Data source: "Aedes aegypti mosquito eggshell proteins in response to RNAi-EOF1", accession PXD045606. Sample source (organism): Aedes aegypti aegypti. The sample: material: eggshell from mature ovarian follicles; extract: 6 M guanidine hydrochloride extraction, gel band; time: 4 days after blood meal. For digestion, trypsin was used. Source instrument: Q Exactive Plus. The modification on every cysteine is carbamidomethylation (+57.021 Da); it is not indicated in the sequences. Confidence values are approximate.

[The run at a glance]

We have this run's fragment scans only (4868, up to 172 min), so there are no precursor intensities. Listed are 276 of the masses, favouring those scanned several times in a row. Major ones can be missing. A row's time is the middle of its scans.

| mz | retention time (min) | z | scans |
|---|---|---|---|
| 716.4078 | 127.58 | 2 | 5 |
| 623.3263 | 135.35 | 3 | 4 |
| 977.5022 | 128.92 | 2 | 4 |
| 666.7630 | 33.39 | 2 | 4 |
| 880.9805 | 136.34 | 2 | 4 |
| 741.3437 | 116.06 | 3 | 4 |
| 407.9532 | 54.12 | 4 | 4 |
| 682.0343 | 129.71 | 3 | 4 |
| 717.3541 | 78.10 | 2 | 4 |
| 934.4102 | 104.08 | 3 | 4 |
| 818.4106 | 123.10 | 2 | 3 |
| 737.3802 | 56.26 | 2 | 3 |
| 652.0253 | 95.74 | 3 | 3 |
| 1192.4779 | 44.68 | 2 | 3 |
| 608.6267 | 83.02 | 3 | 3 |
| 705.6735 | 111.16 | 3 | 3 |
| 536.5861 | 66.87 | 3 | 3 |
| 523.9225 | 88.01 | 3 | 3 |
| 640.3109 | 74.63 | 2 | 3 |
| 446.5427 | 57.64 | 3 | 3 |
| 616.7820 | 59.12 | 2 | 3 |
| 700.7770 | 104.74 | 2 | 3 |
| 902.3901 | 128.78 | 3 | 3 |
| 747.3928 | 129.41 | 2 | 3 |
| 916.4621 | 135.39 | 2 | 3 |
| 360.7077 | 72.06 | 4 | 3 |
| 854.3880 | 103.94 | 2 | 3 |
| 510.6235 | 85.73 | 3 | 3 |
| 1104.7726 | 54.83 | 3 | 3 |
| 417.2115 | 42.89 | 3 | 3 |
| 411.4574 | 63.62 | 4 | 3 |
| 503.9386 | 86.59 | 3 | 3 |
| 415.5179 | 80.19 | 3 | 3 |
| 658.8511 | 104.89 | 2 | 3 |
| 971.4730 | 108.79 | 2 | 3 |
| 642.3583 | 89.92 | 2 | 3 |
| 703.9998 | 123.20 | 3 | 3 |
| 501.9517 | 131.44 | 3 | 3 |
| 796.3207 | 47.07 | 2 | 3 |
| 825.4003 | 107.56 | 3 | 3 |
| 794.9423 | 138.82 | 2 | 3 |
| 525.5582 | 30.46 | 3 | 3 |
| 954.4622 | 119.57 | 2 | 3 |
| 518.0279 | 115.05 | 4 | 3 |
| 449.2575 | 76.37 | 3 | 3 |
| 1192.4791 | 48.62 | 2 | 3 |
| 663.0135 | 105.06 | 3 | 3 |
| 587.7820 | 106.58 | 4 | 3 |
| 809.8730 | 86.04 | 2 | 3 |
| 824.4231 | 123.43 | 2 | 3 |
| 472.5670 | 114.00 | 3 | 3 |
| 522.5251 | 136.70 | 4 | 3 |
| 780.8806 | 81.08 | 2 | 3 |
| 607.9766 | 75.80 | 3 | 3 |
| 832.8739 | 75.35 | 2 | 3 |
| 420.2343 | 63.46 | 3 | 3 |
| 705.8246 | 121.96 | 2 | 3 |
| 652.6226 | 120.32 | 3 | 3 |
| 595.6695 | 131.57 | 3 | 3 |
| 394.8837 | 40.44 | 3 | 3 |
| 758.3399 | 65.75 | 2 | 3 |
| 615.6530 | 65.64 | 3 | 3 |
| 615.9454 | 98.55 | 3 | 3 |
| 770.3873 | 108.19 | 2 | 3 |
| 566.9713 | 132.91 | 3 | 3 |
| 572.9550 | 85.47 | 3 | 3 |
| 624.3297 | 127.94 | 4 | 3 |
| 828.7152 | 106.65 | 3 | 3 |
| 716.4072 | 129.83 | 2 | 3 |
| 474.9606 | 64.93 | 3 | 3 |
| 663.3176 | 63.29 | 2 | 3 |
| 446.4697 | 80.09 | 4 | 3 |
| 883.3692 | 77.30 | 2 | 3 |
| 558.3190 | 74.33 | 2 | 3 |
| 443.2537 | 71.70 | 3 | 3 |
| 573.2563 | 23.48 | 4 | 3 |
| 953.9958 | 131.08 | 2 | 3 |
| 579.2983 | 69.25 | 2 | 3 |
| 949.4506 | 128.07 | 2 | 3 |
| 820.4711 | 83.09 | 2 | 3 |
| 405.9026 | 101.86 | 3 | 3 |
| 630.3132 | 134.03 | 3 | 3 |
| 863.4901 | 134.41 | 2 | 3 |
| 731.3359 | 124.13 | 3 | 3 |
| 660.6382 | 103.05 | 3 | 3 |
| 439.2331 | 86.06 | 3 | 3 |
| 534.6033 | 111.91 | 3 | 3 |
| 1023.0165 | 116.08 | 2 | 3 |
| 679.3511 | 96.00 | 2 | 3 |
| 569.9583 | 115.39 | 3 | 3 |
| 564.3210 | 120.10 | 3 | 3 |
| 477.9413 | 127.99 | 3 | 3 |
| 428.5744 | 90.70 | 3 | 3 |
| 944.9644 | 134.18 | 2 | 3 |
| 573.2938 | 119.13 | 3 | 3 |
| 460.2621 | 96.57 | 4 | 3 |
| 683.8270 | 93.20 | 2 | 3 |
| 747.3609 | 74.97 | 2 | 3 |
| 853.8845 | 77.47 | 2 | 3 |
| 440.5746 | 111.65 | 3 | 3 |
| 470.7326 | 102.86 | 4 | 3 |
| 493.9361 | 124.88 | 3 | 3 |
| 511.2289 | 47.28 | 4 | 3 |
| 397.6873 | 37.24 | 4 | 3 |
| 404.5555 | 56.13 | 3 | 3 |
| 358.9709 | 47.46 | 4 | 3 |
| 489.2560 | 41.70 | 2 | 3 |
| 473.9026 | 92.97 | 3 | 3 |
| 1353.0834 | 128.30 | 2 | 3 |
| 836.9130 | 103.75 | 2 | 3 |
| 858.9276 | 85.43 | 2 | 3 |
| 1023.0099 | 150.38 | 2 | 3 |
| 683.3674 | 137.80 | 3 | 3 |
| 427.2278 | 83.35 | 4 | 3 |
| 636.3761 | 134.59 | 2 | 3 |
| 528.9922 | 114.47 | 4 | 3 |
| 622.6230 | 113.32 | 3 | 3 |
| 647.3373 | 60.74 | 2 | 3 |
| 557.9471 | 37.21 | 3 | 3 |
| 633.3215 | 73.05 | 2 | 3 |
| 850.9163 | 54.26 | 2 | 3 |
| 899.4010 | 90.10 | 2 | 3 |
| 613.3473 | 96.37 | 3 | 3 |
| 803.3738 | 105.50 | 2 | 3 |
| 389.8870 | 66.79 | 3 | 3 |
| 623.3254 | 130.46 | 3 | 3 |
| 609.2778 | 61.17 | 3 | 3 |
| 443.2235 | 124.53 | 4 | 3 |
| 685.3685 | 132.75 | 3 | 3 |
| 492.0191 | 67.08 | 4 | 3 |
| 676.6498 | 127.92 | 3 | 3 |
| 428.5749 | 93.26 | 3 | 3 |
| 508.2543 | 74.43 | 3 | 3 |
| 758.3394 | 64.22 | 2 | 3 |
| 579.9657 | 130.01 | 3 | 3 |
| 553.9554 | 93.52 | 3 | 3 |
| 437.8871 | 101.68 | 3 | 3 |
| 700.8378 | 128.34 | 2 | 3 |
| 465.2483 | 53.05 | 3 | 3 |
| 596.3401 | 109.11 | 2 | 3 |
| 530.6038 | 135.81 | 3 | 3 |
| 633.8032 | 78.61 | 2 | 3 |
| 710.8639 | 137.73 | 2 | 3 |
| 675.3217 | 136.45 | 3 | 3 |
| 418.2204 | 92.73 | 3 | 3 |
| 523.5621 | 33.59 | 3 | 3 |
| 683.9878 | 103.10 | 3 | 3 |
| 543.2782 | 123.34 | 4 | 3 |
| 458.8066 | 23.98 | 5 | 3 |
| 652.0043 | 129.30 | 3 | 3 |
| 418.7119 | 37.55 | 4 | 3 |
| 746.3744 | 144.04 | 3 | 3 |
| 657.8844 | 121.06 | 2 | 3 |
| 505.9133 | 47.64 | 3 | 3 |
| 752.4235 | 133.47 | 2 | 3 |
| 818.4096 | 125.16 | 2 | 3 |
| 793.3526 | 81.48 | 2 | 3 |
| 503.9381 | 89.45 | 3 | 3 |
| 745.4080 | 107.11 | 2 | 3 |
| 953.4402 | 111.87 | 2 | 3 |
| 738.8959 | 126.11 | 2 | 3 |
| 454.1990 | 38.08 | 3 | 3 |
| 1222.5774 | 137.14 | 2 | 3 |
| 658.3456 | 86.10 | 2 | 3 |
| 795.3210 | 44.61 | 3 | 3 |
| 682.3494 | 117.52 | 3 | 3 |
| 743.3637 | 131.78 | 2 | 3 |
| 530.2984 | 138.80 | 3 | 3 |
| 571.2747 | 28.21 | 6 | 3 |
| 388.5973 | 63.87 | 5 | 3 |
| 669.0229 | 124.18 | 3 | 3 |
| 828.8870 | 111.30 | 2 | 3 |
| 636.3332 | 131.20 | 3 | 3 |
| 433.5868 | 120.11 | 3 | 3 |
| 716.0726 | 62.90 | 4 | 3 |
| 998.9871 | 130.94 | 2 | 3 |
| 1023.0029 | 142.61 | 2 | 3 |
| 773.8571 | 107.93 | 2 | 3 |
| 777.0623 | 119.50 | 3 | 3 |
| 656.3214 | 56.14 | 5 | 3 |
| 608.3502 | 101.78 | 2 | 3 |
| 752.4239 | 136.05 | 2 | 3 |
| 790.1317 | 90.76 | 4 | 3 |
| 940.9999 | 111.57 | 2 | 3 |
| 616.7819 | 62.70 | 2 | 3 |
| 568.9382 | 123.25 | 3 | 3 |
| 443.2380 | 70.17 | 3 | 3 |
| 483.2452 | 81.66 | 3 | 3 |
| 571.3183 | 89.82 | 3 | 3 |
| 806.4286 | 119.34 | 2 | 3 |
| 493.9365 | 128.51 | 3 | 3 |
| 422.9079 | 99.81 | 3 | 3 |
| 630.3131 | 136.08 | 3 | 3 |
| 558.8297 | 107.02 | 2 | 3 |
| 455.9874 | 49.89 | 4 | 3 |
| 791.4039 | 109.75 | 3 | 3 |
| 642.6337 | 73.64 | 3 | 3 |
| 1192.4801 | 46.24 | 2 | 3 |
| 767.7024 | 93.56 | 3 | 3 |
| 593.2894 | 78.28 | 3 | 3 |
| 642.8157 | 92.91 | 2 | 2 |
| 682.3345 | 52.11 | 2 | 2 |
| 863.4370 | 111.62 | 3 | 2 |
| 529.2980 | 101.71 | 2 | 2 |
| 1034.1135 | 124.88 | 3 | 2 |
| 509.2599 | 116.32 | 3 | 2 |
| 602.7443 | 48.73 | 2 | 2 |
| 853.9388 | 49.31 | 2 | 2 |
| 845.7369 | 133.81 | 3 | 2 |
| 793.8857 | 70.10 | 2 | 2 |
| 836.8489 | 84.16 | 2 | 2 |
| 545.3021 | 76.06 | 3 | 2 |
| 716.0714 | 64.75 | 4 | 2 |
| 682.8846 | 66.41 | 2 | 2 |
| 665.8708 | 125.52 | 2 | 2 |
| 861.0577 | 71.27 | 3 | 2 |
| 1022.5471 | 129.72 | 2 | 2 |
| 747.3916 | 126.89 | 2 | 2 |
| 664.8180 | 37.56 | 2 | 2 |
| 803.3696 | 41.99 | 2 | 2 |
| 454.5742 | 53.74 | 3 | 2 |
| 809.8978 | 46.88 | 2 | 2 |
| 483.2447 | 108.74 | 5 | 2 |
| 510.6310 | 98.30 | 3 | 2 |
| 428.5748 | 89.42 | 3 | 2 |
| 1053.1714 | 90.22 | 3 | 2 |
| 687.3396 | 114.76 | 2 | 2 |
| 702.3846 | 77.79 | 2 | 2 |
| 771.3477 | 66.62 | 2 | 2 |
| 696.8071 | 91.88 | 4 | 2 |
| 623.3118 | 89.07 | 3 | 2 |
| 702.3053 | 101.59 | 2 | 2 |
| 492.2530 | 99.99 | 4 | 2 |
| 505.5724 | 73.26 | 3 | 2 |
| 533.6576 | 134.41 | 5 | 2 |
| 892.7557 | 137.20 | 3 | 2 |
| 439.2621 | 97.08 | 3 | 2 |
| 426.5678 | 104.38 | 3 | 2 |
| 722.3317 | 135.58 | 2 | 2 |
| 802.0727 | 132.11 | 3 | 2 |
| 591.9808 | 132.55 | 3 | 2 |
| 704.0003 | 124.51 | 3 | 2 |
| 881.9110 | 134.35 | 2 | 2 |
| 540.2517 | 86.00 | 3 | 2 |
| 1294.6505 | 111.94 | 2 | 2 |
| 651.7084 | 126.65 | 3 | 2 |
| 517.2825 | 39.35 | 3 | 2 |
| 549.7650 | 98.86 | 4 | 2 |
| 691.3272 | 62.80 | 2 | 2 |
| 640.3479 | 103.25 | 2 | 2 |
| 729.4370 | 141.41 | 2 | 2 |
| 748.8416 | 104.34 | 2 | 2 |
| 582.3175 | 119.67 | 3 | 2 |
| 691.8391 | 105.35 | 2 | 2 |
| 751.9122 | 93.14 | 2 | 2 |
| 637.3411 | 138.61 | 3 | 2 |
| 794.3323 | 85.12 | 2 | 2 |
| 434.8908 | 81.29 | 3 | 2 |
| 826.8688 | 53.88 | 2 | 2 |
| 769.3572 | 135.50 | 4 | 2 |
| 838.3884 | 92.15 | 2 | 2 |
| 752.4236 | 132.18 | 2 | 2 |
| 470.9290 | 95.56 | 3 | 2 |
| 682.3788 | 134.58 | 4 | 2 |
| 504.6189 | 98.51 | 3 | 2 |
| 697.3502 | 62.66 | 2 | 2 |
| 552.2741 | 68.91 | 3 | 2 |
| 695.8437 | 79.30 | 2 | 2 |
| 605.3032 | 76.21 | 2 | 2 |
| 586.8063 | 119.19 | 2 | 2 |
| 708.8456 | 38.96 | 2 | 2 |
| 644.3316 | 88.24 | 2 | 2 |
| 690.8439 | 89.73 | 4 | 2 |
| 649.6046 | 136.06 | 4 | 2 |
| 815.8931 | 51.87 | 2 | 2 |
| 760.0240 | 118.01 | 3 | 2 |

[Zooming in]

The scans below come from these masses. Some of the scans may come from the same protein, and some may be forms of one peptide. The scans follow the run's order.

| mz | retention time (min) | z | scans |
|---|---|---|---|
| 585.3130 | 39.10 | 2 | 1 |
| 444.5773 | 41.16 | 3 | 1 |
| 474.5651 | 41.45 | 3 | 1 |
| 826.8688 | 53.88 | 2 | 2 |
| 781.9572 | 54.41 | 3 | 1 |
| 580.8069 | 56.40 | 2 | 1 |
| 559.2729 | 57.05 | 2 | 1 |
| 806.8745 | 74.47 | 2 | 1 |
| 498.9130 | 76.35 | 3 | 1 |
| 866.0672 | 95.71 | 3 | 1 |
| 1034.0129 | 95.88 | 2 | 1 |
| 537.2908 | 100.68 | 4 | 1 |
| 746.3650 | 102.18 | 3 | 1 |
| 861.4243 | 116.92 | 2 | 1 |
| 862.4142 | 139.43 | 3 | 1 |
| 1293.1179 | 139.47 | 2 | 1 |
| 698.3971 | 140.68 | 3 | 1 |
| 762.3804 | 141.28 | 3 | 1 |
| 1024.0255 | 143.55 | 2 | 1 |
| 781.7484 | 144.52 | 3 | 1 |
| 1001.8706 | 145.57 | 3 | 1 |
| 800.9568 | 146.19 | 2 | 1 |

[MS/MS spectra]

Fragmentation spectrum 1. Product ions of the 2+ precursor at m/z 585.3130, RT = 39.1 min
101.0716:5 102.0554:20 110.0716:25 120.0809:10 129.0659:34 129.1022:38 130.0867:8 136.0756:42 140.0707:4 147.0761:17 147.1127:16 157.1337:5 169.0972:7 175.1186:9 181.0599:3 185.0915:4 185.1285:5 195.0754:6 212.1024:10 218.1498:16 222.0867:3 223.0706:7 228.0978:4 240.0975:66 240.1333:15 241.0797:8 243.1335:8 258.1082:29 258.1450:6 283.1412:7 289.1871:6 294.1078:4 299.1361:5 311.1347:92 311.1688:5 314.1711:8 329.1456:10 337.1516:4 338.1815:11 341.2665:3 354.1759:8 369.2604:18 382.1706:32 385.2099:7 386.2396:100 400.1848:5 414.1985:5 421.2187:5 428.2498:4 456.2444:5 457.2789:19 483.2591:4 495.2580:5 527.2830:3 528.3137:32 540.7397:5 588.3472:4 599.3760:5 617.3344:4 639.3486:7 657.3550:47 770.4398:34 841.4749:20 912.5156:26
Hits:
  EQAALEAAPAAK | almost certain, 99%
Marked peaks: y1 (147.1127); y2 (218.1498); y3 (289.1871); y4 (386.2396); y5 (457.2789); y6 (528.3137); y7 (657.3550); y8 (770.4398); y9 (841.4749); y10 (912.5156); b2 (258.1082); b3 (329.1456); b4 (400.1848); y1-H2O (129.1022); y1-NH3 (130.0867); y7-H2O (639.3486); b2-H2O (240.0975); b2-NH3 (241.0797); b3-H2O (311.1347); b4-H2O (382.1706); b5-H2O (495.2580); a1 (102.0554); int. AL-CO (157.1337); int. AP (169.0972); int. AL (185.1285); int. AAP (240.1333); int. LE (243.1335); int. AAPA (311.1688); int. ALE (314.1711); int. AALE (385.2099); immonium Q (101.0716)

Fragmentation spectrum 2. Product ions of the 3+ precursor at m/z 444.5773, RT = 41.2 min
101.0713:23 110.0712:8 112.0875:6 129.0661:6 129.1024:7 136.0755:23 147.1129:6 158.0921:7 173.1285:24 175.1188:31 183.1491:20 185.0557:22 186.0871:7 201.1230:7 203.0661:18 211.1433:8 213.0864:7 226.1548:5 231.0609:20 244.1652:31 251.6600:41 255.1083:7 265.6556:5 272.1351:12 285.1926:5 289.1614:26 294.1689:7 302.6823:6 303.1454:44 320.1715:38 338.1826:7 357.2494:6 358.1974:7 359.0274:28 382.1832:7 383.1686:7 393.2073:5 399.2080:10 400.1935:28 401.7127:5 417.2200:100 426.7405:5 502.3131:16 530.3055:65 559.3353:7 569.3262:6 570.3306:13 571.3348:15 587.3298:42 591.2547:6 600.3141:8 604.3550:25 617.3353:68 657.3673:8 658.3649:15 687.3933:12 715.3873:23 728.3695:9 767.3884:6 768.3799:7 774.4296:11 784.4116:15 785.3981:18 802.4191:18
Hits:
  YRPLGQSLQNR | almost certain, 99%
Marked peaks: y1 (175.1188); y2 (289.1614); y5 (617.3353); b2 (320.1715); b3 (417.2200); b4 (530.3055); b4++ (265.6556); b5 (587.3298); b5++ (294.1689); b6 (715.3873); b6++ (358.1974); b7 (802.4191); b7++ (401.7127); y1-NH3 (158.0921); y2-NH3 (272.1351); y3-H2O (399.2080); y5-NH3 (600.3141); y6-NH3 (728.3695); b2-NH3 (303.1454); b3-NH3 (400.1935); b7-H2O (784.4116); b7-NH3 (785.3981); a4 (502.3131); a5 (559.3353); a6 (687.3933); a7 (774.4296); int. SL-CO (173.1285); int. PL-CO (183.1491); int. GQ (186.0871); int. SL (201.1230); int. PL (211.1433); immonium Q (101.0713); immonium R-NH3 (112.0875); immonium Y (136.0755)

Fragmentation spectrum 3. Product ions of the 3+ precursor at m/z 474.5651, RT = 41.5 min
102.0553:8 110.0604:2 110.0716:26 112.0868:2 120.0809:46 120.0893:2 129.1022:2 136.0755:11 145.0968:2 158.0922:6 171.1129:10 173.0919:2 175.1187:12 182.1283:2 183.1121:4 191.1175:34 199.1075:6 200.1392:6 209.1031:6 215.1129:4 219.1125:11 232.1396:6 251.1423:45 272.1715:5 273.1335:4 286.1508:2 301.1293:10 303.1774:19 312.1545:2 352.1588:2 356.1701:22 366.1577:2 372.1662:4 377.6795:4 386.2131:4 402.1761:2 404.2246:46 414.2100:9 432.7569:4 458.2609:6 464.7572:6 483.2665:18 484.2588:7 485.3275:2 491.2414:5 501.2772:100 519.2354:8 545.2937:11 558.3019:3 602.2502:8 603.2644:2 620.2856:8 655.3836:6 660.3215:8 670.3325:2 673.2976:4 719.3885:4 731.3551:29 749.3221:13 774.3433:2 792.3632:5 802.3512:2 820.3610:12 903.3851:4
Hits:
  FAHYTEATPTAGR | almost certain, 99%
Marked peaks: y1 (175.1187); y2 (232.1396); y3 (303.1774); y4 (404.2246); y5 (501.2772); y5++ (251.1423); b2 (219.1125); b3 (356.1701); b4 (519.2354); b5 (620.2856); b6 (749.3221); b7 (820.3610); y1-NH3 (158.0922); y2-NH3 (215.1129); y3-NH3 (286.1508); y4-H2O (386.2131); y5-H2O (483.2665); b6-H2O++ (366.1577); b7-H2O (802.3512); a2 (191.1175); a4 (491.2414); a7 (792.3632); int. AT-CO (145.0968); int. TP-CO (171.1129); int. AT (173.0919); int. TP (199.1075); int. AH (209.1031); int. HY-CO (273.1335); int. HY (301.1293); int. AHY (372.1662); int. HYT (402.1761); immonium E (102.0553); immonium H (110.0716); immonium R-NH3 (112.0868); immonium F (120.0809); immonium Y (136.0755)

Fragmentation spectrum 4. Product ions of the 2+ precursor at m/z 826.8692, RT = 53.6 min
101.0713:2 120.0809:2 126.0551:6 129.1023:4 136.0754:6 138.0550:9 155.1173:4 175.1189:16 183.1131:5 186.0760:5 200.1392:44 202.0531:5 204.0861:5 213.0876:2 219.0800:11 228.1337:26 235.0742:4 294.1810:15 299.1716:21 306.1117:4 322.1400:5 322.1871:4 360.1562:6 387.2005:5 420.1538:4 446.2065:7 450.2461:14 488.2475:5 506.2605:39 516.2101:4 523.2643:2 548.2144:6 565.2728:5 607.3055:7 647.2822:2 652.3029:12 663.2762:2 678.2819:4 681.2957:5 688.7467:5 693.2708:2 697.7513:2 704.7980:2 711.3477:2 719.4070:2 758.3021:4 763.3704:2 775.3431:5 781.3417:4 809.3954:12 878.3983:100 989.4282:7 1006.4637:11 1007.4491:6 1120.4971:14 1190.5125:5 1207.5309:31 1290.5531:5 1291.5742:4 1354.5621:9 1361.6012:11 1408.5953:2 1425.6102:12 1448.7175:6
Hits:
  NIAM[+15.9949]SNQPESDQFR | almost certain, 99%
Marked peaks: y1 (175.1189); y2 (322.1871); y3 (450.2461); y4 (565.2728); y5 (652.3029); y6 (781.3417); y7 (878.3983); y8 (1006.4637); y9 (1120.4971); y10 (1207.5309); y11 (1354.5621); y12 (1425.6102); b2 (228.1337); b3 (299.1716); b4 (446.2065); b6 (647.2822); b7 (775.3431); y8-NH3 (989.4282); y10-NH3 (1190.5125); y12-CH4SO (1361.6012); y12-NH3++ (704.7980); b5-NH3 (516.2101); a2 (200.1392); int. AM[+15.9949] (219.0800); int. M[+15.9949]S (235.0742); int. AM[+15.9949]S (306.1117); int. AM[+15.9949]SN (420.1538); immonium Q (101.0713); immonium F (120.0809)

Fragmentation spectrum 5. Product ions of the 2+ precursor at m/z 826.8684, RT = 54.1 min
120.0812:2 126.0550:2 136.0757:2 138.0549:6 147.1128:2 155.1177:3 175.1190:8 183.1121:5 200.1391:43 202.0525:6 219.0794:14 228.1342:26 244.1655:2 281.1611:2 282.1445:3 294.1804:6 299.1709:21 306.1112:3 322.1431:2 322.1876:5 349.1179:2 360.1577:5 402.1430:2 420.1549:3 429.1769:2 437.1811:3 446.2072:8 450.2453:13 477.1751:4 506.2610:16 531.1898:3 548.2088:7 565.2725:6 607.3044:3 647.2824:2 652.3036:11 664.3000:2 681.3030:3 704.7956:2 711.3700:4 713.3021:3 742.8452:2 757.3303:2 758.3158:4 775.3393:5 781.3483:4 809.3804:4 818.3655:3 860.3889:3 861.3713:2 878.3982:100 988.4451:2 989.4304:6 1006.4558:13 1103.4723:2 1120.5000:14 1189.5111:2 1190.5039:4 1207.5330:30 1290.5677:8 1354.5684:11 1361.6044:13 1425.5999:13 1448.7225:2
Same precursor as scan 4. Recurring here: scan 4's y5, y6, y7, y8, y9, y10, y11 and y12.
Hits:
  NIAM[+15.9949]SNQPESDQFR | almost certain, 99%
Marked peaks: y1 (175.1190); y2 (322.1876); y3 (450.2453); y4 (565.2725); y5 (652.3036); y6 (781.3483); y7 (878.3982); y8 (1006.4558); y9 (1120.5000); y10 (1207.5330); y11 (1354.5684); y12 (1425.5999); y12++ (713.3021); b2 (228.1342); b3 (299.1709); b4 (446.2072); b6 (647.2824); b7 (775.3393); y7-H2O (860.3889); y7-NH3 (861.3713); y8-H2O (988.4451); y8-NH3 (989.4304); y9-NH3 (1103.4723); y10-H2O (1189.5111); y10-NH3 (1190.5039); y11-CH4SO (1290.5677); y12-CH4SO (1361.6044); y12-CH4SO++ (681.3030); y12-NH3++ (704.7956); b3-H2O (281.1611); b3-NH3 (282.1445); b4-NH3 (429.1769); b7-H2O (757.3303); b7-NH3 (758.3158); a2 (200.1391); int. AM[+15.9949] (219.0794); int. AM[+15.9949]S (306.1112); int. M[+15.9949]SN (349.1179); int. AM[+15.9949]SN (420.1549); int. M[+15.9949]SNQ (477.1751); immonium F (120.0812)

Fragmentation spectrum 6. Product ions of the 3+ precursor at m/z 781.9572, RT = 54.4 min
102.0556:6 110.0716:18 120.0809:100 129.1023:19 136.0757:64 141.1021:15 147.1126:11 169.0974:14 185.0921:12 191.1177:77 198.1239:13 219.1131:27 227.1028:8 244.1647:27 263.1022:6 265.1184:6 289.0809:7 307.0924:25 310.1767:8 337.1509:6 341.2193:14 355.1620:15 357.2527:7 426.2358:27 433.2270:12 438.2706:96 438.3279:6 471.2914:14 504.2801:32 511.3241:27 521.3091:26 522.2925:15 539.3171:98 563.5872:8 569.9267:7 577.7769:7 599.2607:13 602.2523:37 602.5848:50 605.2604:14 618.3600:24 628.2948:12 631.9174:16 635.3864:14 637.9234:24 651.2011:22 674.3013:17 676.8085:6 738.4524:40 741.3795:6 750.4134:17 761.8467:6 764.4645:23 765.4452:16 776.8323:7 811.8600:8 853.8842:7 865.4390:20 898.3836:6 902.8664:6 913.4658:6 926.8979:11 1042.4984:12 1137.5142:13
Hits: unassigned

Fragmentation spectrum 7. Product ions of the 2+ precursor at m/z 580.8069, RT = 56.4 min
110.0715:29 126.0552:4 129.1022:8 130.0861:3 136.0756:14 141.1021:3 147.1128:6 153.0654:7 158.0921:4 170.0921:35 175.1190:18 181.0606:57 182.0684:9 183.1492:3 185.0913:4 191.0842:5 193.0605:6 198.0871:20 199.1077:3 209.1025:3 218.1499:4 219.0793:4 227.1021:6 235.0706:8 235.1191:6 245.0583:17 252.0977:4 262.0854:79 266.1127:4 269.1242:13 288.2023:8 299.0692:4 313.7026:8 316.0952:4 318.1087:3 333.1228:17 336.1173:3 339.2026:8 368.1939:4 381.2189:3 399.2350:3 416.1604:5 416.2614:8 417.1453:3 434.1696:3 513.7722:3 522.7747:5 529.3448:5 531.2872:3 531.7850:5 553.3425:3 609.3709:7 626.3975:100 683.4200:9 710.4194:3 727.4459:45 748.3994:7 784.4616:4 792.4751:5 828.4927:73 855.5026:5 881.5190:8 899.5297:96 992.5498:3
Hits:
  NM[+15.9949]ATTPIQIR | almost certain, 99%
Marked peaks: y1 (175.1190); y2 (288.2023); y3 (416.2614); y4 (529.3448); y5 (626.3975); y5++ (313.7026); y6 (727.4459); y7 (828.4927); y8 (899.5297); b2 (262.0854); b3 (333.1228); b4 (434.1696); y1-NH3 (158.0921); y3-NH3 (399.2350); y5-NH3 (609.3709); y6-NH3 (710.4194); y8-H2O (881.5190); b2-CH4SO (198.0871); b2-NH3 (245.0583); b3-CH4SO (269.1242); b3-NH3 (316.0952); b4-H2O (416.1604); b4-NH3 (417.1453); int. M[+15.9949]A-CO (191.0842); int. TP (199.1077); int. M[+15.9949]A (219.0793); int. PIQ (339.2026)

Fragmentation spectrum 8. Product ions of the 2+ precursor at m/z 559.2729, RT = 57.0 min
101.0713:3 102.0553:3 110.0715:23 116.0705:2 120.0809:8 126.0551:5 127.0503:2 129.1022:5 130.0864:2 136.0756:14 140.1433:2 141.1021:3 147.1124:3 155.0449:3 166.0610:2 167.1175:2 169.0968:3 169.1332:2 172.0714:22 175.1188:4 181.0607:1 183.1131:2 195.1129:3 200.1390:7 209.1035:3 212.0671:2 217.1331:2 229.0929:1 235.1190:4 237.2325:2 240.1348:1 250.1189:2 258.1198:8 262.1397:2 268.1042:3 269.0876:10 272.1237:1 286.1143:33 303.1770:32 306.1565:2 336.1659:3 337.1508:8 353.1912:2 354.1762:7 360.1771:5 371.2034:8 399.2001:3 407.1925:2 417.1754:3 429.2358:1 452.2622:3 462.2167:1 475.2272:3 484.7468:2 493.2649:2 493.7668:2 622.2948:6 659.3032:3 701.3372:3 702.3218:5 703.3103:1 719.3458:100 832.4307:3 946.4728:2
Hits:
  GNNIPFGDQR | almost certain, 99%
Marked peaks: y1 (175.1188); y2 (303.1770); y4 (475.2272); y5 (622.2948); y6 (719.3458); y6++ (360.1771); y7 (832.4307); y8 (946.4728); b2 (172.0714); b3 (286.1143); b4 (399.2001); y6-H2O (701.3372); y6-NH3 (702.3218); b2-NH3 (155.0449); b3-H2O (268.1042); b3-NH3 (269.0876); a3 (258.1198); a4 (371.2034); int. NN (229.0929); int. PFGD (417.1754); immonium Q (101.0713); immonium F (120.0809)

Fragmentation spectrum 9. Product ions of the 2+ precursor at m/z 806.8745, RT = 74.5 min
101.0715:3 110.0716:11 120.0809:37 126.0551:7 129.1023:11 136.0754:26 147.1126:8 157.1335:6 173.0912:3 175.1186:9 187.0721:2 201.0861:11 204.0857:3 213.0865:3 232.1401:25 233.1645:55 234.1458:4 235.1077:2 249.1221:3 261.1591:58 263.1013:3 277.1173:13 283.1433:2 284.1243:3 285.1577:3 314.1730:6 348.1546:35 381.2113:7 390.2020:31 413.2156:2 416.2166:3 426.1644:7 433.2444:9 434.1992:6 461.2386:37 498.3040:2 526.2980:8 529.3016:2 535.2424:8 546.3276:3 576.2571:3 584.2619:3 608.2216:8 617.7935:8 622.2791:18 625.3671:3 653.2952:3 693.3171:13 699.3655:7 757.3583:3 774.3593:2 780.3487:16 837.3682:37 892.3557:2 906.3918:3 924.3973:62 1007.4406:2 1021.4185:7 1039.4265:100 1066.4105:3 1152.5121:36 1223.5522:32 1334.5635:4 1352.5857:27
Hits:
  IFEAIDSGSASTSDGR | almost certain, 99%
Marked peaks: y1 (175.1186); y2 (232.1401); y4 (434.1992); y5 (535.2424); y6 (622.2791); y7 (693.3171); y8 (780.3487); y9 (837.3682); y10 (924.3973); y11 (1039.4265); y12 (1152.5121); y13 (1223.5522); y14 (1352.5857); b2 (261.1591); b3 (390.2020); b4 (461.2386); y10-H2O (906.3918); y11-H2O (1021.4185); a2 (233.1645); a4 (433.2444); int. EA-CO (173.0912); int. EA (201.0861); int. FE-CO (249.1221); int. FE (277.1173); int. EAI (314.1730); int. FEA (348.1546); immonium F (120.0809)

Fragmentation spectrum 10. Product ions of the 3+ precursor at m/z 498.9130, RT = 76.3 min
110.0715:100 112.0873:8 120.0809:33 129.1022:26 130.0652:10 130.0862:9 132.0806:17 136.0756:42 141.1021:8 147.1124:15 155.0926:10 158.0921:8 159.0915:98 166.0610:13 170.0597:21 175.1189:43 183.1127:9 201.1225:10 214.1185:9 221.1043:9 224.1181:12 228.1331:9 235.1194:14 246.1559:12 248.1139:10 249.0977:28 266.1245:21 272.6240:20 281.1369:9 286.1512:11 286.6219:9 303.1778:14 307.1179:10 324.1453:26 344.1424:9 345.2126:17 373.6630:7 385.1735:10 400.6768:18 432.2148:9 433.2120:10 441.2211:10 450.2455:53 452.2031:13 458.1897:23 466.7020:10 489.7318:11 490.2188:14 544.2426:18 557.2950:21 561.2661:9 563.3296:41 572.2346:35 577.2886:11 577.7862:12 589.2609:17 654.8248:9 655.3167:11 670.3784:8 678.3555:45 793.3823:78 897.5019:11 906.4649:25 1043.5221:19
Hits:
  WHQHIDDIFQR | almost certain, 99%
Marked peaks: y1 (175.1189); y2 (303.1778); y3 (450.2455); y4 (563.3296); y5 (678.3555); y6 (793.3823); y7 (906.4649); y8 (1043.5221); y10++ (654.8248); b2 (324.1453); b3 (452.2031); b4 (589.2609); b7++ (466.7020); y1-NH3 (158.0921); y2-NH3 (286.1512); y9-H2O++ (577.2886); y9-NH3++ (577.7862); b4-NH3 (572.2346); b4-NH3++ (286.6219); b6-NH3++ (400.6768); b7-NH3++ (458.1897); a4 (561.2661); int. HQ (266.1245); int. IDD (344.1424); immonium H (110.0715); immonium R-NH3 (112.0873); immonium F (120.0809); immonium W (159.0915)

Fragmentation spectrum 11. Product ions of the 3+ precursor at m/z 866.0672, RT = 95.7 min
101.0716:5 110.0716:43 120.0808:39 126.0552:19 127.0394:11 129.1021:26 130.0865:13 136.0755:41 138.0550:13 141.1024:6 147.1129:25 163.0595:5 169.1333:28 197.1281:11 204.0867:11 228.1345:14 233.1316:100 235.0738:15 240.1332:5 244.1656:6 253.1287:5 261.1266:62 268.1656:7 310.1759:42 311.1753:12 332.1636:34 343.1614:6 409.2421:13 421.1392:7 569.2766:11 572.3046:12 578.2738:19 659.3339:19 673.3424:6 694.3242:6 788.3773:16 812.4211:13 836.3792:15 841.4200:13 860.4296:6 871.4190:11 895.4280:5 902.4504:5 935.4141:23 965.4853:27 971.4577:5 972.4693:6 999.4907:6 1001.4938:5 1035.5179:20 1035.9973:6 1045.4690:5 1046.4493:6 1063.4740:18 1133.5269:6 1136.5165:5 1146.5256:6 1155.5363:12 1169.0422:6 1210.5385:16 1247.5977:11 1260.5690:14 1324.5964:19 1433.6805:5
Hits:
  M[+15.9949]LAATTHVGSTSVNFQM[+15.9949]ESYVYK | highly likely, 90%
Marked peaks: y1 (147.1129); y2 (310.1759); y3 (409.2421); y4 (572.3046); y5 (659.3339); y6 (788.3773); y7 (935.4141); y8 (1063.4740); y9 (1210.5385); y10 (1324.5964); b2 (261.1266); b3 (332.1636); b8 (841.4200); y1-H2O (129.1021); y1-NH3 (130.0865); y7-CH4SO (871.4190); y8-H2O (1045.4690); y8-NH3 (1046.4493); b2-CH4SO (197.1281); b3-CH4SO (268.1656); b12-H2O (1155.5363); b12-H2O++ (578.2738); a2 (233.1316); immonium Q (101.0716); immonium H (110.0716); immonium F (120.0808); immonium Y (136.0755)

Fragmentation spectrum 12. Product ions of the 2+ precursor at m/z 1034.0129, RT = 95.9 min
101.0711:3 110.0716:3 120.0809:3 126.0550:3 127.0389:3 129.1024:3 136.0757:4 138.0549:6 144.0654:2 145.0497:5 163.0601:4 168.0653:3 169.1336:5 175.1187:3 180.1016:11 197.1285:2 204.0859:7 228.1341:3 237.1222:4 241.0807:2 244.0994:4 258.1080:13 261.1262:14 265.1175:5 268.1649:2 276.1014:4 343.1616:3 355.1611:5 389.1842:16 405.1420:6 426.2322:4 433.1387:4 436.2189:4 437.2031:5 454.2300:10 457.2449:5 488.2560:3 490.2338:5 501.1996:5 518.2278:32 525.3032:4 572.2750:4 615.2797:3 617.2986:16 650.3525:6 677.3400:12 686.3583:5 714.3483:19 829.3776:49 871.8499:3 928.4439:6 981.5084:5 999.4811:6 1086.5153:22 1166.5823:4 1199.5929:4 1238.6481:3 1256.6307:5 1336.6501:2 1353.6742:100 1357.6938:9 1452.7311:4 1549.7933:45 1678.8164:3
Hits:
  LM[+15.9949]QEPVPGISAVPDEQNAR | almost certain, 99%
Marked peaks: y1 (175.1187); y4 (488.2560); y5 (617.2986); y7 (829.3776); y8 (928.4439); y9 (999.4811); y10 (1086.5153); y11 (1199.5929); y12 (1256.6307); y13 (1353.6742); y13++ (677.3400); y14 (1452.7311); y15 (1549.7933); b2 (261.1262); b3 (389.1842); b4 (518.2278); b5 (615.2797); b6 (714.3483); b9 (981.5084); b12 (1238.6481); y13-NH3 (1336.6501); b2-CH4SO (197.1285); b4-CH4SO (454.2300); b4-NH3 (501.1996); b6-CH4SO (650.3525); a4 (490.2338); int. QE (258.1080); int. PGI (268.1649); int. M[+15.9949]Q (276.1014); int. QEP (355.1611); int. M[+15.9949]QE (405.1420); int. PGISA (426.2322); int. PGISAV (525.3032); immonium Q (101.0711)

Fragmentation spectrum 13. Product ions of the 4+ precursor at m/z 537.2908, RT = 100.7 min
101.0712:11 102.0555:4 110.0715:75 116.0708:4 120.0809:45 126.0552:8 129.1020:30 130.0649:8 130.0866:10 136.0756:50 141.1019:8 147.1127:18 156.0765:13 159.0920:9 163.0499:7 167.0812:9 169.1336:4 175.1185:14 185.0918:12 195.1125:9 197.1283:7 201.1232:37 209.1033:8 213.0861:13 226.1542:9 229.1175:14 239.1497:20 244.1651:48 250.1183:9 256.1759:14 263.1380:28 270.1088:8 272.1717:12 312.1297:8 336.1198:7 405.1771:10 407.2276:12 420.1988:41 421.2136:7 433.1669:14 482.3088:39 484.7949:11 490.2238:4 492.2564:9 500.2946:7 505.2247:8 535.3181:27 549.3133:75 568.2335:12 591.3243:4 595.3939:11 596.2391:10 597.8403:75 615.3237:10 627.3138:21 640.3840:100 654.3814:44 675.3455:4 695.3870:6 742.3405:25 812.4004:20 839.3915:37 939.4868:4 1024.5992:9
Hits:
  VRPFAQLREPIPDGYYPK | almost certain, 99%
Marked peaks: y1 (147.1127); y2 (244.1651); y3 (407.2276); y5 (627.3138); y6 (742.3405); y7 (839.3915); y7++ (420.1988); b2 (256.1759); b4 (500.2946); b8++ (484.7949); b9++ (549.3133); b10++ (597.8403); b11++ (654.3814); y1-H2O (129.1020); y1-NH3 (130.0866); y2-H2O (226.1542); b2-NH3 (239.1497); b2-NH3++ (120.0809); int. PD-CO (185.0918); int. PD (213.0861); int. PDG (270.1088); int. DGY (336.1198); immonium Q (101.0712); immonium E (102.0555); immonium Y (136.0756)

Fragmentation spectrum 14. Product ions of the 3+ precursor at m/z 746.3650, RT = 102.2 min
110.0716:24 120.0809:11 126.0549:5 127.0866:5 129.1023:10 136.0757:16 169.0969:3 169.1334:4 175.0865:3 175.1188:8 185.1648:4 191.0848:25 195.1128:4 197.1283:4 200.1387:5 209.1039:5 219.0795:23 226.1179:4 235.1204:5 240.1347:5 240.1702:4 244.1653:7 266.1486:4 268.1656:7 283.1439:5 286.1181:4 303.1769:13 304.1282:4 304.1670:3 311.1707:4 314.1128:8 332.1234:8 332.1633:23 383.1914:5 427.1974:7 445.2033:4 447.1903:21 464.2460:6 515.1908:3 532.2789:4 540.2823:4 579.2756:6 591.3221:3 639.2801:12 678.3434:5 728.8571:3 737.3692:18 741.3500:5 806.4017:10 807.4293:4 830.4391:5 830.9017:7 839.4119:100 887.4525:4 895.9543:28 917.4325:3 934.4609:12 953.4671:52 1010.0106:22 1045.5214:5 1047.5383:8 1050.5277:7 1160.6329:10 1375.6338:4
Hits:
  M[+15.9949]AIDIPVNYTASDRELEQR | almost certain, 99%
Marked peaks: y1 (175.1188); y2 (303.1769); y6 (830.4391); y12++ (741.3500); y14++ (839.4119); y15++ (895.9543); y16++ (953.4671); y17++ (1010.0106); y18++ (1045.5214); b2 (219.0795); b3 (332.1633); b4 (447.1903); y14-NH3++ (830.9017); b3-CH4SO (268.1656); b4-CH4SO (383.1914); a2 (191.0848); a3 (304.1670); int. PV-CO (169.1334); int. PV (197.1283); int. PVN (311.1707); immonium Y (136.0757)

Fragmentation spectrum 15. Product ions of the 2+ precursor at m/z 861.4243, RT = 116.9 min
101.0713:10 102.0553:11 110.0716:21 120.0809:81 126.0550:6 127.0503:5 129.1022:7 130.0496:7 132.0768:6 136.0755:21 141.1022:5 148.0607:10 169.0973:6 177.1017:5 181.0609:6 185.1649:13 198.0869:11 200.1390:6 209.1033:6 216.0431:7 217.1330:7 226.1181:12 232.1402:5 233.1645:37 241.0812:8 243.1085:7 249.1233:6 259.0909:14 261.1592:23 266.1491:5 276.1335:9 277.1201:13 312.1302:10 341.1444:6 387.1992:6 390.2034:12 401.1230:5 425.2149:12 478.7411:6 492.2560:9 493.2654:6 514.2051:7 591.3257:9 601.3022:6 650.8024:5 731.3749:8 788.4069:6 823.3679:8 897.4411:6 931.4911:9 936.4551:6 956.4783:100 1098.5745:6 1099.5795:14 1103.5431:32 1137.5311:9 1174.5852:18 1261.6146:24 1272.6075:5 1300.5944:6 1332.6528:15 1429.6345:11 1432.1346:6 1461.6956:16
Hits:
  FIEASAFPQLQEEGR | almost certain, 99%
Marked peaks: y2 (232.1402); y8 (956.4783); y8++ (478.7411); y9 (1103.5431); y10 (1174.5852); y11 (1261.6146); y12 (1332.6528); y13 (1461.6956); b2 (261.1592); b3 (390.2034); b6-H2O (601.3022); a2 (233.1645); int. PQ (226.1181); int. EE-H2O (241.0812); int. EE (259.0909); immonium Q (101.0713); immonium E (102.0553); immonium F (120.0809)

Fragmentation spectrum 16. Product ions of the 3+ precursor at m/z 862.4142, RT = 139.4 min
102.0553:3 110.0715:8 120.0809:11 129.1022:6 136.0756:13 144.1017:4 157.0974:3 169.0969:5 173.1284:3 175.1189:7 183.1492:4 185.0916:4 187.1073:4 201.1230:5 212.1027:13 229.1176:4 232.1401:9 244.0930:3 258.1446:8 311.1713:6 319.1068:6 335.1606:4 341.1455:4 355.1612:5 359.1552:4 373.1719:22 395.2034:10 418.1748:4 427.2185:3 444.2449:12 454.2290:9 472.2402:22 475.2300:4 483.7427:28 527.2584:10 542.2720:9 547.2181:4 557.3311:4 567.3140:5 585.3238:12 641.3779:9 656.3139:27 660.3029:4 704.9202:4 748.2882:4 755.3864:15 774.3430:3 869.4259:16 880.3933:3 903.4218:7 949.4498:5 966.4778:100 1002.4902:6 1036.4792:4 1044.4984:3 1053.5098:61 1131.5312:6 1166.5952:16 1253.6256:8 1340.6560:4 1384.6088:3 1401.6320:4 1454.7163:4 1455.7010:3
Hits:
  SGIDVLGNM[+15.9949]VENSSLSPNVNFYGR | almost certain, 99%
Marked peaks: y1 (175.1189); y2 (232.1401); y3 (395.2034); y4 (542.2720); y5 (656.3139); y6 (755.3864); y7 (869.4259); y8 (966.4778); y8++ (483.7427); y9 (1053.5098); y9++ (527.2584); y10 (1166.5952); y11 (1253.6256); y12 (1340.6560); b3 (258.1446); b4 (373.1719); b5 (472.2402); b6 (585.3238); b9 (903.4218); b10 (1002.4902); b11 (1131.5312); y8-NH3 (949.4498); y8-NH3++ (475.2300); y9-NH3 (1036.4792); b4-H2O (355.1612); b5-H2O (454.2290); b6-H2O (567.3140); b14-H2O (1401.6320); a5 (444.2449); a6 (557.3311); int. SP-CO (157.0974); int. SL-CO (173.1284); int. SP (185.0916); int. SL (201.1230); int. PN (212.1027); int. ID (229.1176); int. EN (244.0930); int. PNV (311.1713); int. GNM[+15.9949] (319.1068); int. GNM[+15.9949]V (418.1748); immonium E (102.0553); immonium F (120.0809); immonium Y (136.0756)

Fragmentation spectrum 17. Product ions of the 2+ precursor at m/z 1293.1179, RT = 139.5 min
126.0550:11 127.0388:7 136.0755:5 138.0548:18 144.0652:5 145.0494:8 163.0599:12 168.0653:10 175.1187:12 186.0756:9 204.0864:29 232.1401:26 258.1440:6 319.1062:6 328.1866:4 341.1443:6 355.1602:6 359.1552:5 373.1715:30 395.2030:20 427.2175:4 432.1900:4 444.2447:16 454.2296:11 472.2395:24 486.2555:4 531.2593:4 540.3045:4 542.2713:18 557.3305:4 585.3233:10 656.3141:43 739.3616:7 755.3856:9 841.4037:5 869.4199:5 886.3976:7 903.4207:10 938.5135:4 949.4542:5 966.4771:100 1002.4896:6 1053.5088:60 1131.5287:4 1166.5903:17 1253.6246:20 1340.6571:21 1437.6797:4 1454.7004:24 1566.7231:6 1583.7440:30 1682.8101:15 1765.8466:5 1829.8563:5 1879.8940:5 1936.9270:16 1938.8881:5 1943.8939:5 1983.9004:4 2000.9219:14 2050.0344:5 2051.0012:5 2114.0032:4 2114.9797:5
Same neutral mass as scan 16, in a different charge state and at about the same time. Recurring here: scan 16's y5, y6, y7, y8, y9, y10, y11 and y12.
Hits:
  SGIDVLGNM[+15.9949]VENSSLSPNVNFYGR | almost certain, 99%
Marked peaks: y1 (175.1187); y2 (232.1401); y3 (395.2030); y4 (542.2713); y5 (656.3141); y6 (755.3856); y7 (869.4199); y8 (966.4771); y9 (1053.5088); y10 (1166.5903); y11 (1253.6246); y12 (1340.6571); y13 (1454.7004); y14 (1583.7440); y15 (1682.8101); y16 (1829.8563); y17 (1943.8939); y18 (2000.9219); y19 (2114.0032); b3 (258.1440); b4 (373.1715); b5 (472.2395); b6 (585.3233); b9 (903.4207); b10 (1002.4896); b11 (1131.5287); y8-NH3 (949.4542); y13-NH3 (1437.6797); y14-NH3 (1566.7231); y16-CH4SO (1765.8466); y17-CH4SO (1879.8940); y18-NH3 (1983.9004); b4-H2O (355.1602); b5-H2O (454.2296); b8-NH3 (739.3616); b9-NH3 (886.3976); a5 (444.2447); a6 (557.3305); int. GNM[+15.9949] (319.1062); int. IDV (328.1866); int. LGNM[+15.9949] (432.1900); immonium Y (136.0755)

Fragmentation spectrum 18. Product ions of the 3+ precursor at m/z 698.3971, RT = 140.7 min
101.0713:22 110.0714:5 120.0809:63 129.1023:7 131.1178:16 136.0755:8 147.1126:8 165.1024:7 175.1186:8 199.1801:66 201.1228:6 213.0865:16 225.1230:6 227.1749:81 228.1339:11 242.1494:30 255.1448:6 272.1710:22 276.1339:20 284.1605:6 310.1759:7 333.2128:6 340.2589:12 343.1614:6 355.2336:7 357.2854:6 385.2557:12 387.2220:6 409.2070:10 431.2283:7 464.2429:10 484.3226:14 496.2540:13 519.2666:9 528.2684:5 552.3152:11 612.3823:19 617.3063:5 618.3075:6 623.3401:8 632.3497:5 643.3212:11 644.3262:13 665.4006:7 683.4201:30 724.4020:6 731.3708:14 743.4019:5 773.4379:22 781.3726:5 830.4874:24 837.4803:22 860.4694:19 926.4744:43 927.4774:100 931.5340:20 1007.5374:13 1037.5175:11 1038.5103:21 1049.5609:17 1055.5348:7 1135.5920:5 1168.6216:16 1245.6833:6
Hits:
  IPVQNITAPDITFAQVIPR | almost certain, 99%
Marked peaks: y1 (175.1186); y2 (272.1710); y3 (385.2557); y4 (484.3226); y5 (612.3823); y6 (683.4201); y7 (830.4874); y8 (931.5340); b5 (552.3152); b6 (665.4006); b8 (837.4803); b10 (1049.5609); y2-NH3 (255.1448); b12-H2O (1245.6833); immonium Q (101.0713); immonium F (120.0809)
Apparently also in the isolation window: FQINLDVQQFSPTEISVK, 3+, precursor 698.37. Ions: y1 (147.1126); b2 (276.1339); y3 (333.2128); b6 (731.3708); y7 (773.4379); y8 (860.4694); y9 (1007.5374); y10 (1135.5920)

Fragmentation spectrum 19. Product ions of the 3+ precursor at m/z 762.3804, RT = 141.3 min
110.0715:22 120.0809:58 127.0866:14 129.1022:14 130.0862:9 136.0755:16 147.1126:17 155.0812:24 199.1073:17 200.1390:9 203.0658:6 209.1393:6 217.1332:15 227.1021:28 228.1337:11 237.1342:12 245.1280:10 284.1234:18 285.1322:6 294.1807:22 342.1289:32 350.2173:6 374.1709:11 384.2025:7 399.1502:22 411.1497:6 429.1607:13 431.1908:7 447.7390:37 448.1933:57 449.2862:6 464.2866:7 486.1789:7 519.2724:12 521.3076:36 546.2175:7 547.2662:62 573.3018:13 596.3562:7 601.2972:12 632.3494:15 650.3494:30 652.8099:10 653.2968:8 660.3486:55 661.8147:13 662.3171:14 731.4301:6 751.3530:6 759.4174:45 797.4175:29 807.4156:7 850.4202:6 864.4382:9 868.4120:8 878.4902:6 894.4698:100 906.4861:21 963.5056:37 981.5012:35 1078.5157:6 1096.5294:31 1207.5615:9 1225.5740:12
Hits:
  YFHVIVFGPEDSPFEGGLFK | almost certain, 99%
Marked peaks: y1 (147.1126); y2 (294.1807); y4 (464.2866); y5 (521.3076); y6 (650.3494); y7 (797.4175); y8 (894.4698); y8++ (447.7390); y9 (981.5012); y10 (1096.5294); y11 (1225.5740); y12++ (661.8147); b3 (448.1933); b4 (547.2662); b5 (660.3486); b6 (759.4174); b7 (906.4861); b8 (963.5056); y1-H2O (129.1022); y1-NH3 (130.0862); y10-H2O (1078.5157); y11-H2O (1207.5615); y12-NH3++ (653.2968); a4 (519.2724); a7 (878.4902); int. GP-CO (127.0866); int. GP (155.0812); int. PE-CO (199.1073); int. DS (203.0658); int. HV-CO (209.1393); int. PF-CO (217.1332); int. PE (227.1021); int. GGL (228.1337); int. HV (237.1342); int. PF (245.1280); int. GPE (284.1234); int. FH (285.1322); int. PED (342.1289); int. HVI (350.2173); int. PFE (374.1709); int. FHV (384.2025); int. GPED (399.1502); int. PEDS (429.1607); int. FGPE (431.1908); int. HVIV (449.2862); int. PFEGGL (601.2972); immonium H (110.0715); immonium F (120.0809); immonium Y (136.0755); y12++ M+1 (662.3171)

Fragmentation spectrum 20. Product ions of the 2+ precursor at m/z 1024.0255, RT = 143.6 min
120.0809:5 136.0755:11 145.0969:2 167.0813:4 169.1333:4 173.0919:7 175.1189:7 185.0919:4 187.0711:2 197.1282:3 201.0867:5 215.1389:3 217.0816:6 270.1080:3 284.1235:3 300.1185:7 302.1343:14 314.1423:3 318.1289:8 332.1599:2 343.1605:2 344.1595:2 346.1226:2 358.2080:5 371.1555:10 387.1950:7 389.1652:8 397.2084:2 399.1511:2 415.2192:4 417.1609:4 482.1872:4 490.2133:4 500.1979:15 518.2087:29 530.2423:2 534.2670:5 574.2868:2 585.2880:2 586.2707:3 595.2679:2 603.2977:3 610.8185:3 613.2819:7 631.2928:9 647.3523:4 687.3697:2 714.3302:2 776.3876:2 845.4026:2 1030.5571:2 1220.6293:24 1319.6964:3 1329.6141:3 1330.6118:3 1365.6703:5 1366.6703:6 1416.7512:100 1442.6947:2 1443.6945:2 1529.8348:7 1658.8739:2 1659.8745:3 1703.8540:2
Hits:
  TDTAEIPVPSFLELFPDR | almost certain, 99%
Marked peaks: y1 (175.1189); y3 (387.1950); y4 (534.2670); y5 (647.3523); y6 (776.3876); y10 (1220.6293); y10++ (610.8185); y11 (1319.6964); y12 (1416.7512); y13 (1529.8348); y14 (1658.8739); b2 (217.0816); b3 (318.1289); b4 (389.1652); b5 (518.2087); b6 (631.2928); b3-H2O (300.1185); b4-H2O (371.1555); b5-H2O (500.1979); b6-H2O (613.2819); a5 (490.2133); a6 (603.2977); int. TA-CO (145.0969); int. PS-H2O (167.0813); int. PV-CO (169.1333); int. TA (173.0919); int. PS (185.0919); int. PV (197.1282); int. AE (201.0867); int. TAE-H2O (284.1235); int. TAE (302.1343); int. PSF (332.1599); int. TAEI (415.2192); int. DTAE (417.1609); int. PSFLE (574.2868); int. PSFLEL (687.3697); immonium F (120.0809); y14 M+1 (1659.8745)

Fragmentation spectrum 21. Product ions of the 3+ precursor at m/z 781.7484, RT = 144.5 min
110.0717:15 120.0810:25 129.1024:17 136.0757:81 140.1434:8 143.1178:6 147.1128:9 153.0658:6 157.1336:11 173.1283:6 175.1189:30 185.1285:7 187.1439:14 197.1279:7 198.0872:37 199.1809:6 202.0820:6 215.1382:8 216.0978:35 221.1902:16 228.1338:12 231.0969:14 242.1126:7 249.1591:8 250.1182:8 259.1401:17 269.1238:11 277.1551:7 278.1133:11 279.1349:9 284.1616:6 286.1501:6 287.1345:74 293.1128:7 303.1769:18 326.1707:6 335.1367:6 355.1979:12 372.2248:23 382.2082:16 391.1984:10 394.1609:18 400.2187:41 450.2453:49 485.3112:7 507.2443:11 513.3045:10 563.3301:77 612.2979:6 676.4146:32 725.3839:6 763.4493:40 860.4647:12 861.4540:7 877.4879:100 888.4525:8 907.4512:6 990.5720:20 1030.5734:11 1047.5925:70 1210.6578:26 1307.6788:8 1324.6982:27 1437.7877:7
Hits:
  GSAAIITEYLNYGINSILFQR | almost certain, 99%
Marked peaks: y1 (175.1189); y2 (303.1769); y3 (450.2453); y4 (563.3301); y5 (676.4146); y6 (763.4493); y7 (877.4879); y8 (990.5720); y9 (1047.5925); y10 (1210.6578); y11 (1324.6982); y12 (1437.7877); b3 (216.0978); b4 (287.1345); b5 (400.2187); b6 (513.3045); y2-NH3 (286.1501); y7-NH3 (860.4647); y9-NH3 (1030.5734); y11-NH3 (1307.6788); y15-NH3++ (907.4512); b3-H2O (198.0872); b4-H2O (269.1238); b5-H2O (382.2082); b8-H2O (725.3839); b9-H2O (888.4525); a4 (259.1401); a5 (372.2248); a6 (485.3112); int. AI-CO (157.1336); int. AI (185.1285); int. IT-CO (187.1439); int. IT-H2O (197.1279); int. NS (202.0820); int. IT (215.1382); int. LN (228.1338); int. TE (231.0969); int. YL-CO (249.1591); int. NY-CO (250.1182); int. YL (277.1551); int. NY (278.1133); int. EY (293.1128); int. NYG (335.1367); int. YLN (391.1984); int. TEY (394.1609); int. ITEY (507.2443); immonium F (120.0810); immonium Y (136.0757)

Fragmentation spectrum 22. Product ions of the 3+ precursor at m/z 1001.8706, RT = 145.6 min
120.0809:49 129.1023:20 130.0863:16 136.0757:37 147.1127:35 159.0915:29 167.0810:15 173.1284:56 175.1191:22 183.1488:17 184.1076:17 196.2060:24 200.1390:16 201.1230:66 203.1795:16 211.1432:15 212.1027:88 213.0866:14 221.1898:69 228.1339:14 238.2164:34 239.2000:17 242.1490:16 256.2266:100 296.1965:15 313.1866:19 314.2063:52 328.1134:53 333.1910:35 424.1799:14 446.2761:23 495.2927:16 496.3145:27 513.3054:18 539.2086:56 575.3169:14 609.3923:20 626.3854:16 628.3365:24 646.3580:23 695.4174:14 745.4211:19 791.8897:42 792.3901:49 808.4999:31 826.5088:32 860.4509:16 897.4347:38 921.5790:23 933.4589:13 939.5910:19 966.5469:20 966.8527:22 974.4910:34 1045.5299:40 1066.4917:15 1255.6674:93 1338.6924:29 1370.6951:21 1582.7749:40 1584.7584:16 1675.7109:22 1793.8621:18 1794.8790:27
Hits:
  TVLLSIQALLSAPNPDDPLANDVAELWK | almost certain, 99%
Marked peaks: y1 (147.1127); y2 (333.1910); y3 (446.2761); y4 (575.3169); y5 (646.3580); y6 (745.4211); y7 (860.4509); y8 (974.4910); y9 (1045.5299); y11 (1255.6674); y11++ (628.3365); y12 (1370.6951); y14 (1582.7749); y14++ (791.8897); y16 (1793.8621); y16++ (897.4347); b2 (201.1230); b3 (314.2063); b8 (826.5088); b9 (939.5910); y1-H2O (129.1023); y1-NH3 (130.0863); b3-H2O (296.1965); b5-H2O (496.3145); b6-H2O (609.3923); b8-H2O (808.4999); b9-H2O (921.5790); a2 (173.1284); int. PL-CO (183.1488); int. PN-CO (184.1076); int. PL (211.1432); int. PN (212.1027); int. PD (213.0866); int. IQ (242.1490); int. IQA (313.1866); int. PDD (328.1134); int. PNPD (424.1799); int. PNPDD (539.2086); immonium W (159.0915); y14++ M+1 (792.3901); y16 M+1 (1794.8790)

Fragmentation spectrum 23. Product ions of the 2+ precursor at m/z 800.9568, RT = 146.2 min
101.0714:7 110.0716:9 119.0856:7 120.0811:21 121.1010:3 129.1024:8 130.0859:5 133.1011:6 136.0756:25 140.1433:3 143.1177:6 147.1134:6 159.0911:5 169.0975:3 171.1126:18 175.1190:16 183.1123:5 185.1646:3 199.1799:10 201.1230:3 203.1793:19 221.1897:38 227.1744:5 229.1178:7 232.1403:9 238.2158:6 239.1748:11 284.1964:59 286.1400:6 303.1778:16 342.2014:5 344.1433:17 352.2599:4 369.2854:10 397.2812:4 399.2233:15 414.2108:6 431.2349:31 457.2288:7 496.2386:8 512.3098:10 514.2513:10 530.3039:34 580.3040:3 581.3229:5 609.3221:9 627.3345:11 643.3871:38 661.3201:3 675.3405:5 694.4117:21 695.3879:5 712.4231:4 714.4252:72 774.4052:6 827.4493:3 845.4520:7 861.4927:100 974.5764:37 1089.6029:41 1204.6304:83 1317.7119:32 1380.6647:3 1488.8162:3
Hits:
  LGLLDDLFALVQAGR | almost certain, 99%
Marked peaks: y1 (175.1190); y2 (232.1403); y3 (303.1778); y4 (431.2349); y5 (530.3039); y6 (643.3871); y7 (714.4252); y8 (861.4927); y9 (974.5764); y10 (1089.6029); y11 (1204.6304); y12 (1317.7119); b2 (171.1126); b3 (284.1964); b4 (397.2812); b5 (512.3098); b6 (627.3345); y4-NH3 (414.2108); b6-H2O (609.3221); a2 (143.1177); a4 (369.2854); int. LL-CO (199.1799); int. LD-CO (201.1230); int. LL (227.1744); int. LD (229.1178); int. LLD (342.2014); int. LDD (344.1433); int. GLLD (399.2233); int. LLDD (457.2288); immonium Q (101.0714); immonium F (120.0811)

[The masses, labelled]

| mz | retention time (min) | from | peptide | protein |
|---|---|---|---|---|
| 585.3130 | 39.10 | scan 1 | EQAALEAAPAAK | AAEL008083 |
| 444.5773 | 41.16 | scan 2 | YRPLGQSLQNR | Tyrosinase copper-binding domain-containing protein (A0A1S4FZE7) |
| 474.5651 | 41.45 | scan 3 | FAHYTEATPTAGR | AAEL008083 |
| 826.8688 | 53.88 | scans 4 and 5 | NIAM[+15.9949]SNQPESDQFR | Tyrosinase copper-binding domain-containing protein (A0A1S4FZE7) |
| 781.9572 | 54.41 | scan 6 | not assigned | - |
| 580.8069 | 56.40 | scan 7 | NM[+15.9949]ATTPIQIR | Tyrosinase copper-binding domain-containing protein (A0A1S4FZE7) |
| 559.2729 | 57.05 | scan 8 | GNNIPFGDQR | Tyrosinase copper-binding domain-containing protein (A0A1S4FZE7) |
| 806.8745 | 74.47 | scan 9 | IFEAIDSGSASTSDGR | Tyrosinase copper-binding domain-containing protein (A0A1S4FZE7) |
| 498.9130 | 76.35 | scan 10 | WHQHIDDIFQR | Tyrosinase copper-binding domain-containing protein (A0A1S4FZE7) |
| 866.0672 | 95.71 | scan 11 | M[+15.9949]LAATTHVGSTSVNFQM[+15.9949]ESYVYK | AAEL008083 |
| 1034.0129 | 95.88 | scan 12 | LM[+15.9949]QEPVPGISAVPDEQNAR | UBC core domain-containing protein (A0A903UY91) |
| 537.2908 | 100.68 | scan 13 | VRPFAQLREPIPDGYYPK | Tyrosinase copper-binding domain-containing protein (A0A1S4FZE7) |
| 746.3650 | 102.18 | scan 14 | M[+15.9949]AIDIPVNYTASDRELEQR | Tyrosinase copper-binding domain-containing protein (A0A1S4FZE7) |
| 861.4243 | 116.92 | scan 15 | FIEASAFPQLQEEGR | Tyrosinase copper-binding domain-containing protein (A0A1S4FZE7) |
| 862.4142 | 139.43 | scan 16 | SGIDVLGNM[+15.9949]VENSSLSPNVNFYGR | Tyrosinase copper-binding domain-containing protein (A0A1S4FZE7) |
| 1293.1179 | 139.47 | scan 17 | SGIDVLGNM[+15.9949]VENSSLSPNVNFYGR | Tyrosinase copper-binding domain-containing protein (A0A1S4FZE7) |
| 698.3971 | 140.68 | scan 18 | IPVQNITAPDITFAQVIPR | Tyrosinase copper-binding domain-containing protein (A0A1S4FZE7) |
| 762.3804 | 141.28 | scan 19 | YFHVIVFGPEDSPFEGGLFK | UBC core domain-containing protein (A0A903UY91) |
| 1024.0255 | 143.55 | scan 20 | TDTAEIPVPSFLELFPDR | Tyrosinase copper-binding domain-containing protein (A0A1S4FZE7) |
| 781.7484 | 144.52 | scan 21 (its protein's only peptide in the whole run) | GSAAIITEYLNYGINSILFQR | Mitotic spindle assembly checkpoint protein MAD2A (A0A1S4FJ88) (rests on one peptide) |
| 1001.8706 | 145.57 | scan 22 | TVLLSIQALLSAPNPDDPLANDVAELWK | UBC core domain-containing protein (A0A903UY91) |
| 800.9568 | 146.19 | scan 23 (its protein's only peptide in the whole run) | LGLLDDLFALVQAGR | Puromycin-sensitive aminopeptidase (A0A903UTH3) (rests on one peptide) |

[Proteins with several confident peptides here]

- Scans 1, 3 and 11: 3 peptides of Small ribosomal subunit protein uS2 (AAEL008083, Q16ZR8). These scans cover residues 18-40, 90-102 and 212-223 of its 288 residues.
- Scans 2, 4, 5, 7, 8, 9, 10, 13, 14, 15, 16, 17, 18 and 20: 12 peptides of Tyrosinase copper-binding domain-containing protein (5578064, A0A1S4FZE7). These scans cover residues 61-71, 80-98, 157-189, 197-215, 277-294, 337-352, 360-383, 424-434, 536-545, 584-597 and 687-696 of its 705 residues.
- Scans 12, 19 and 22: 3 peptides of UBC core domain-containing protein (5564895, A0A903UY91). These scans cover residues 15-53 and 103-130 of its 152 residues.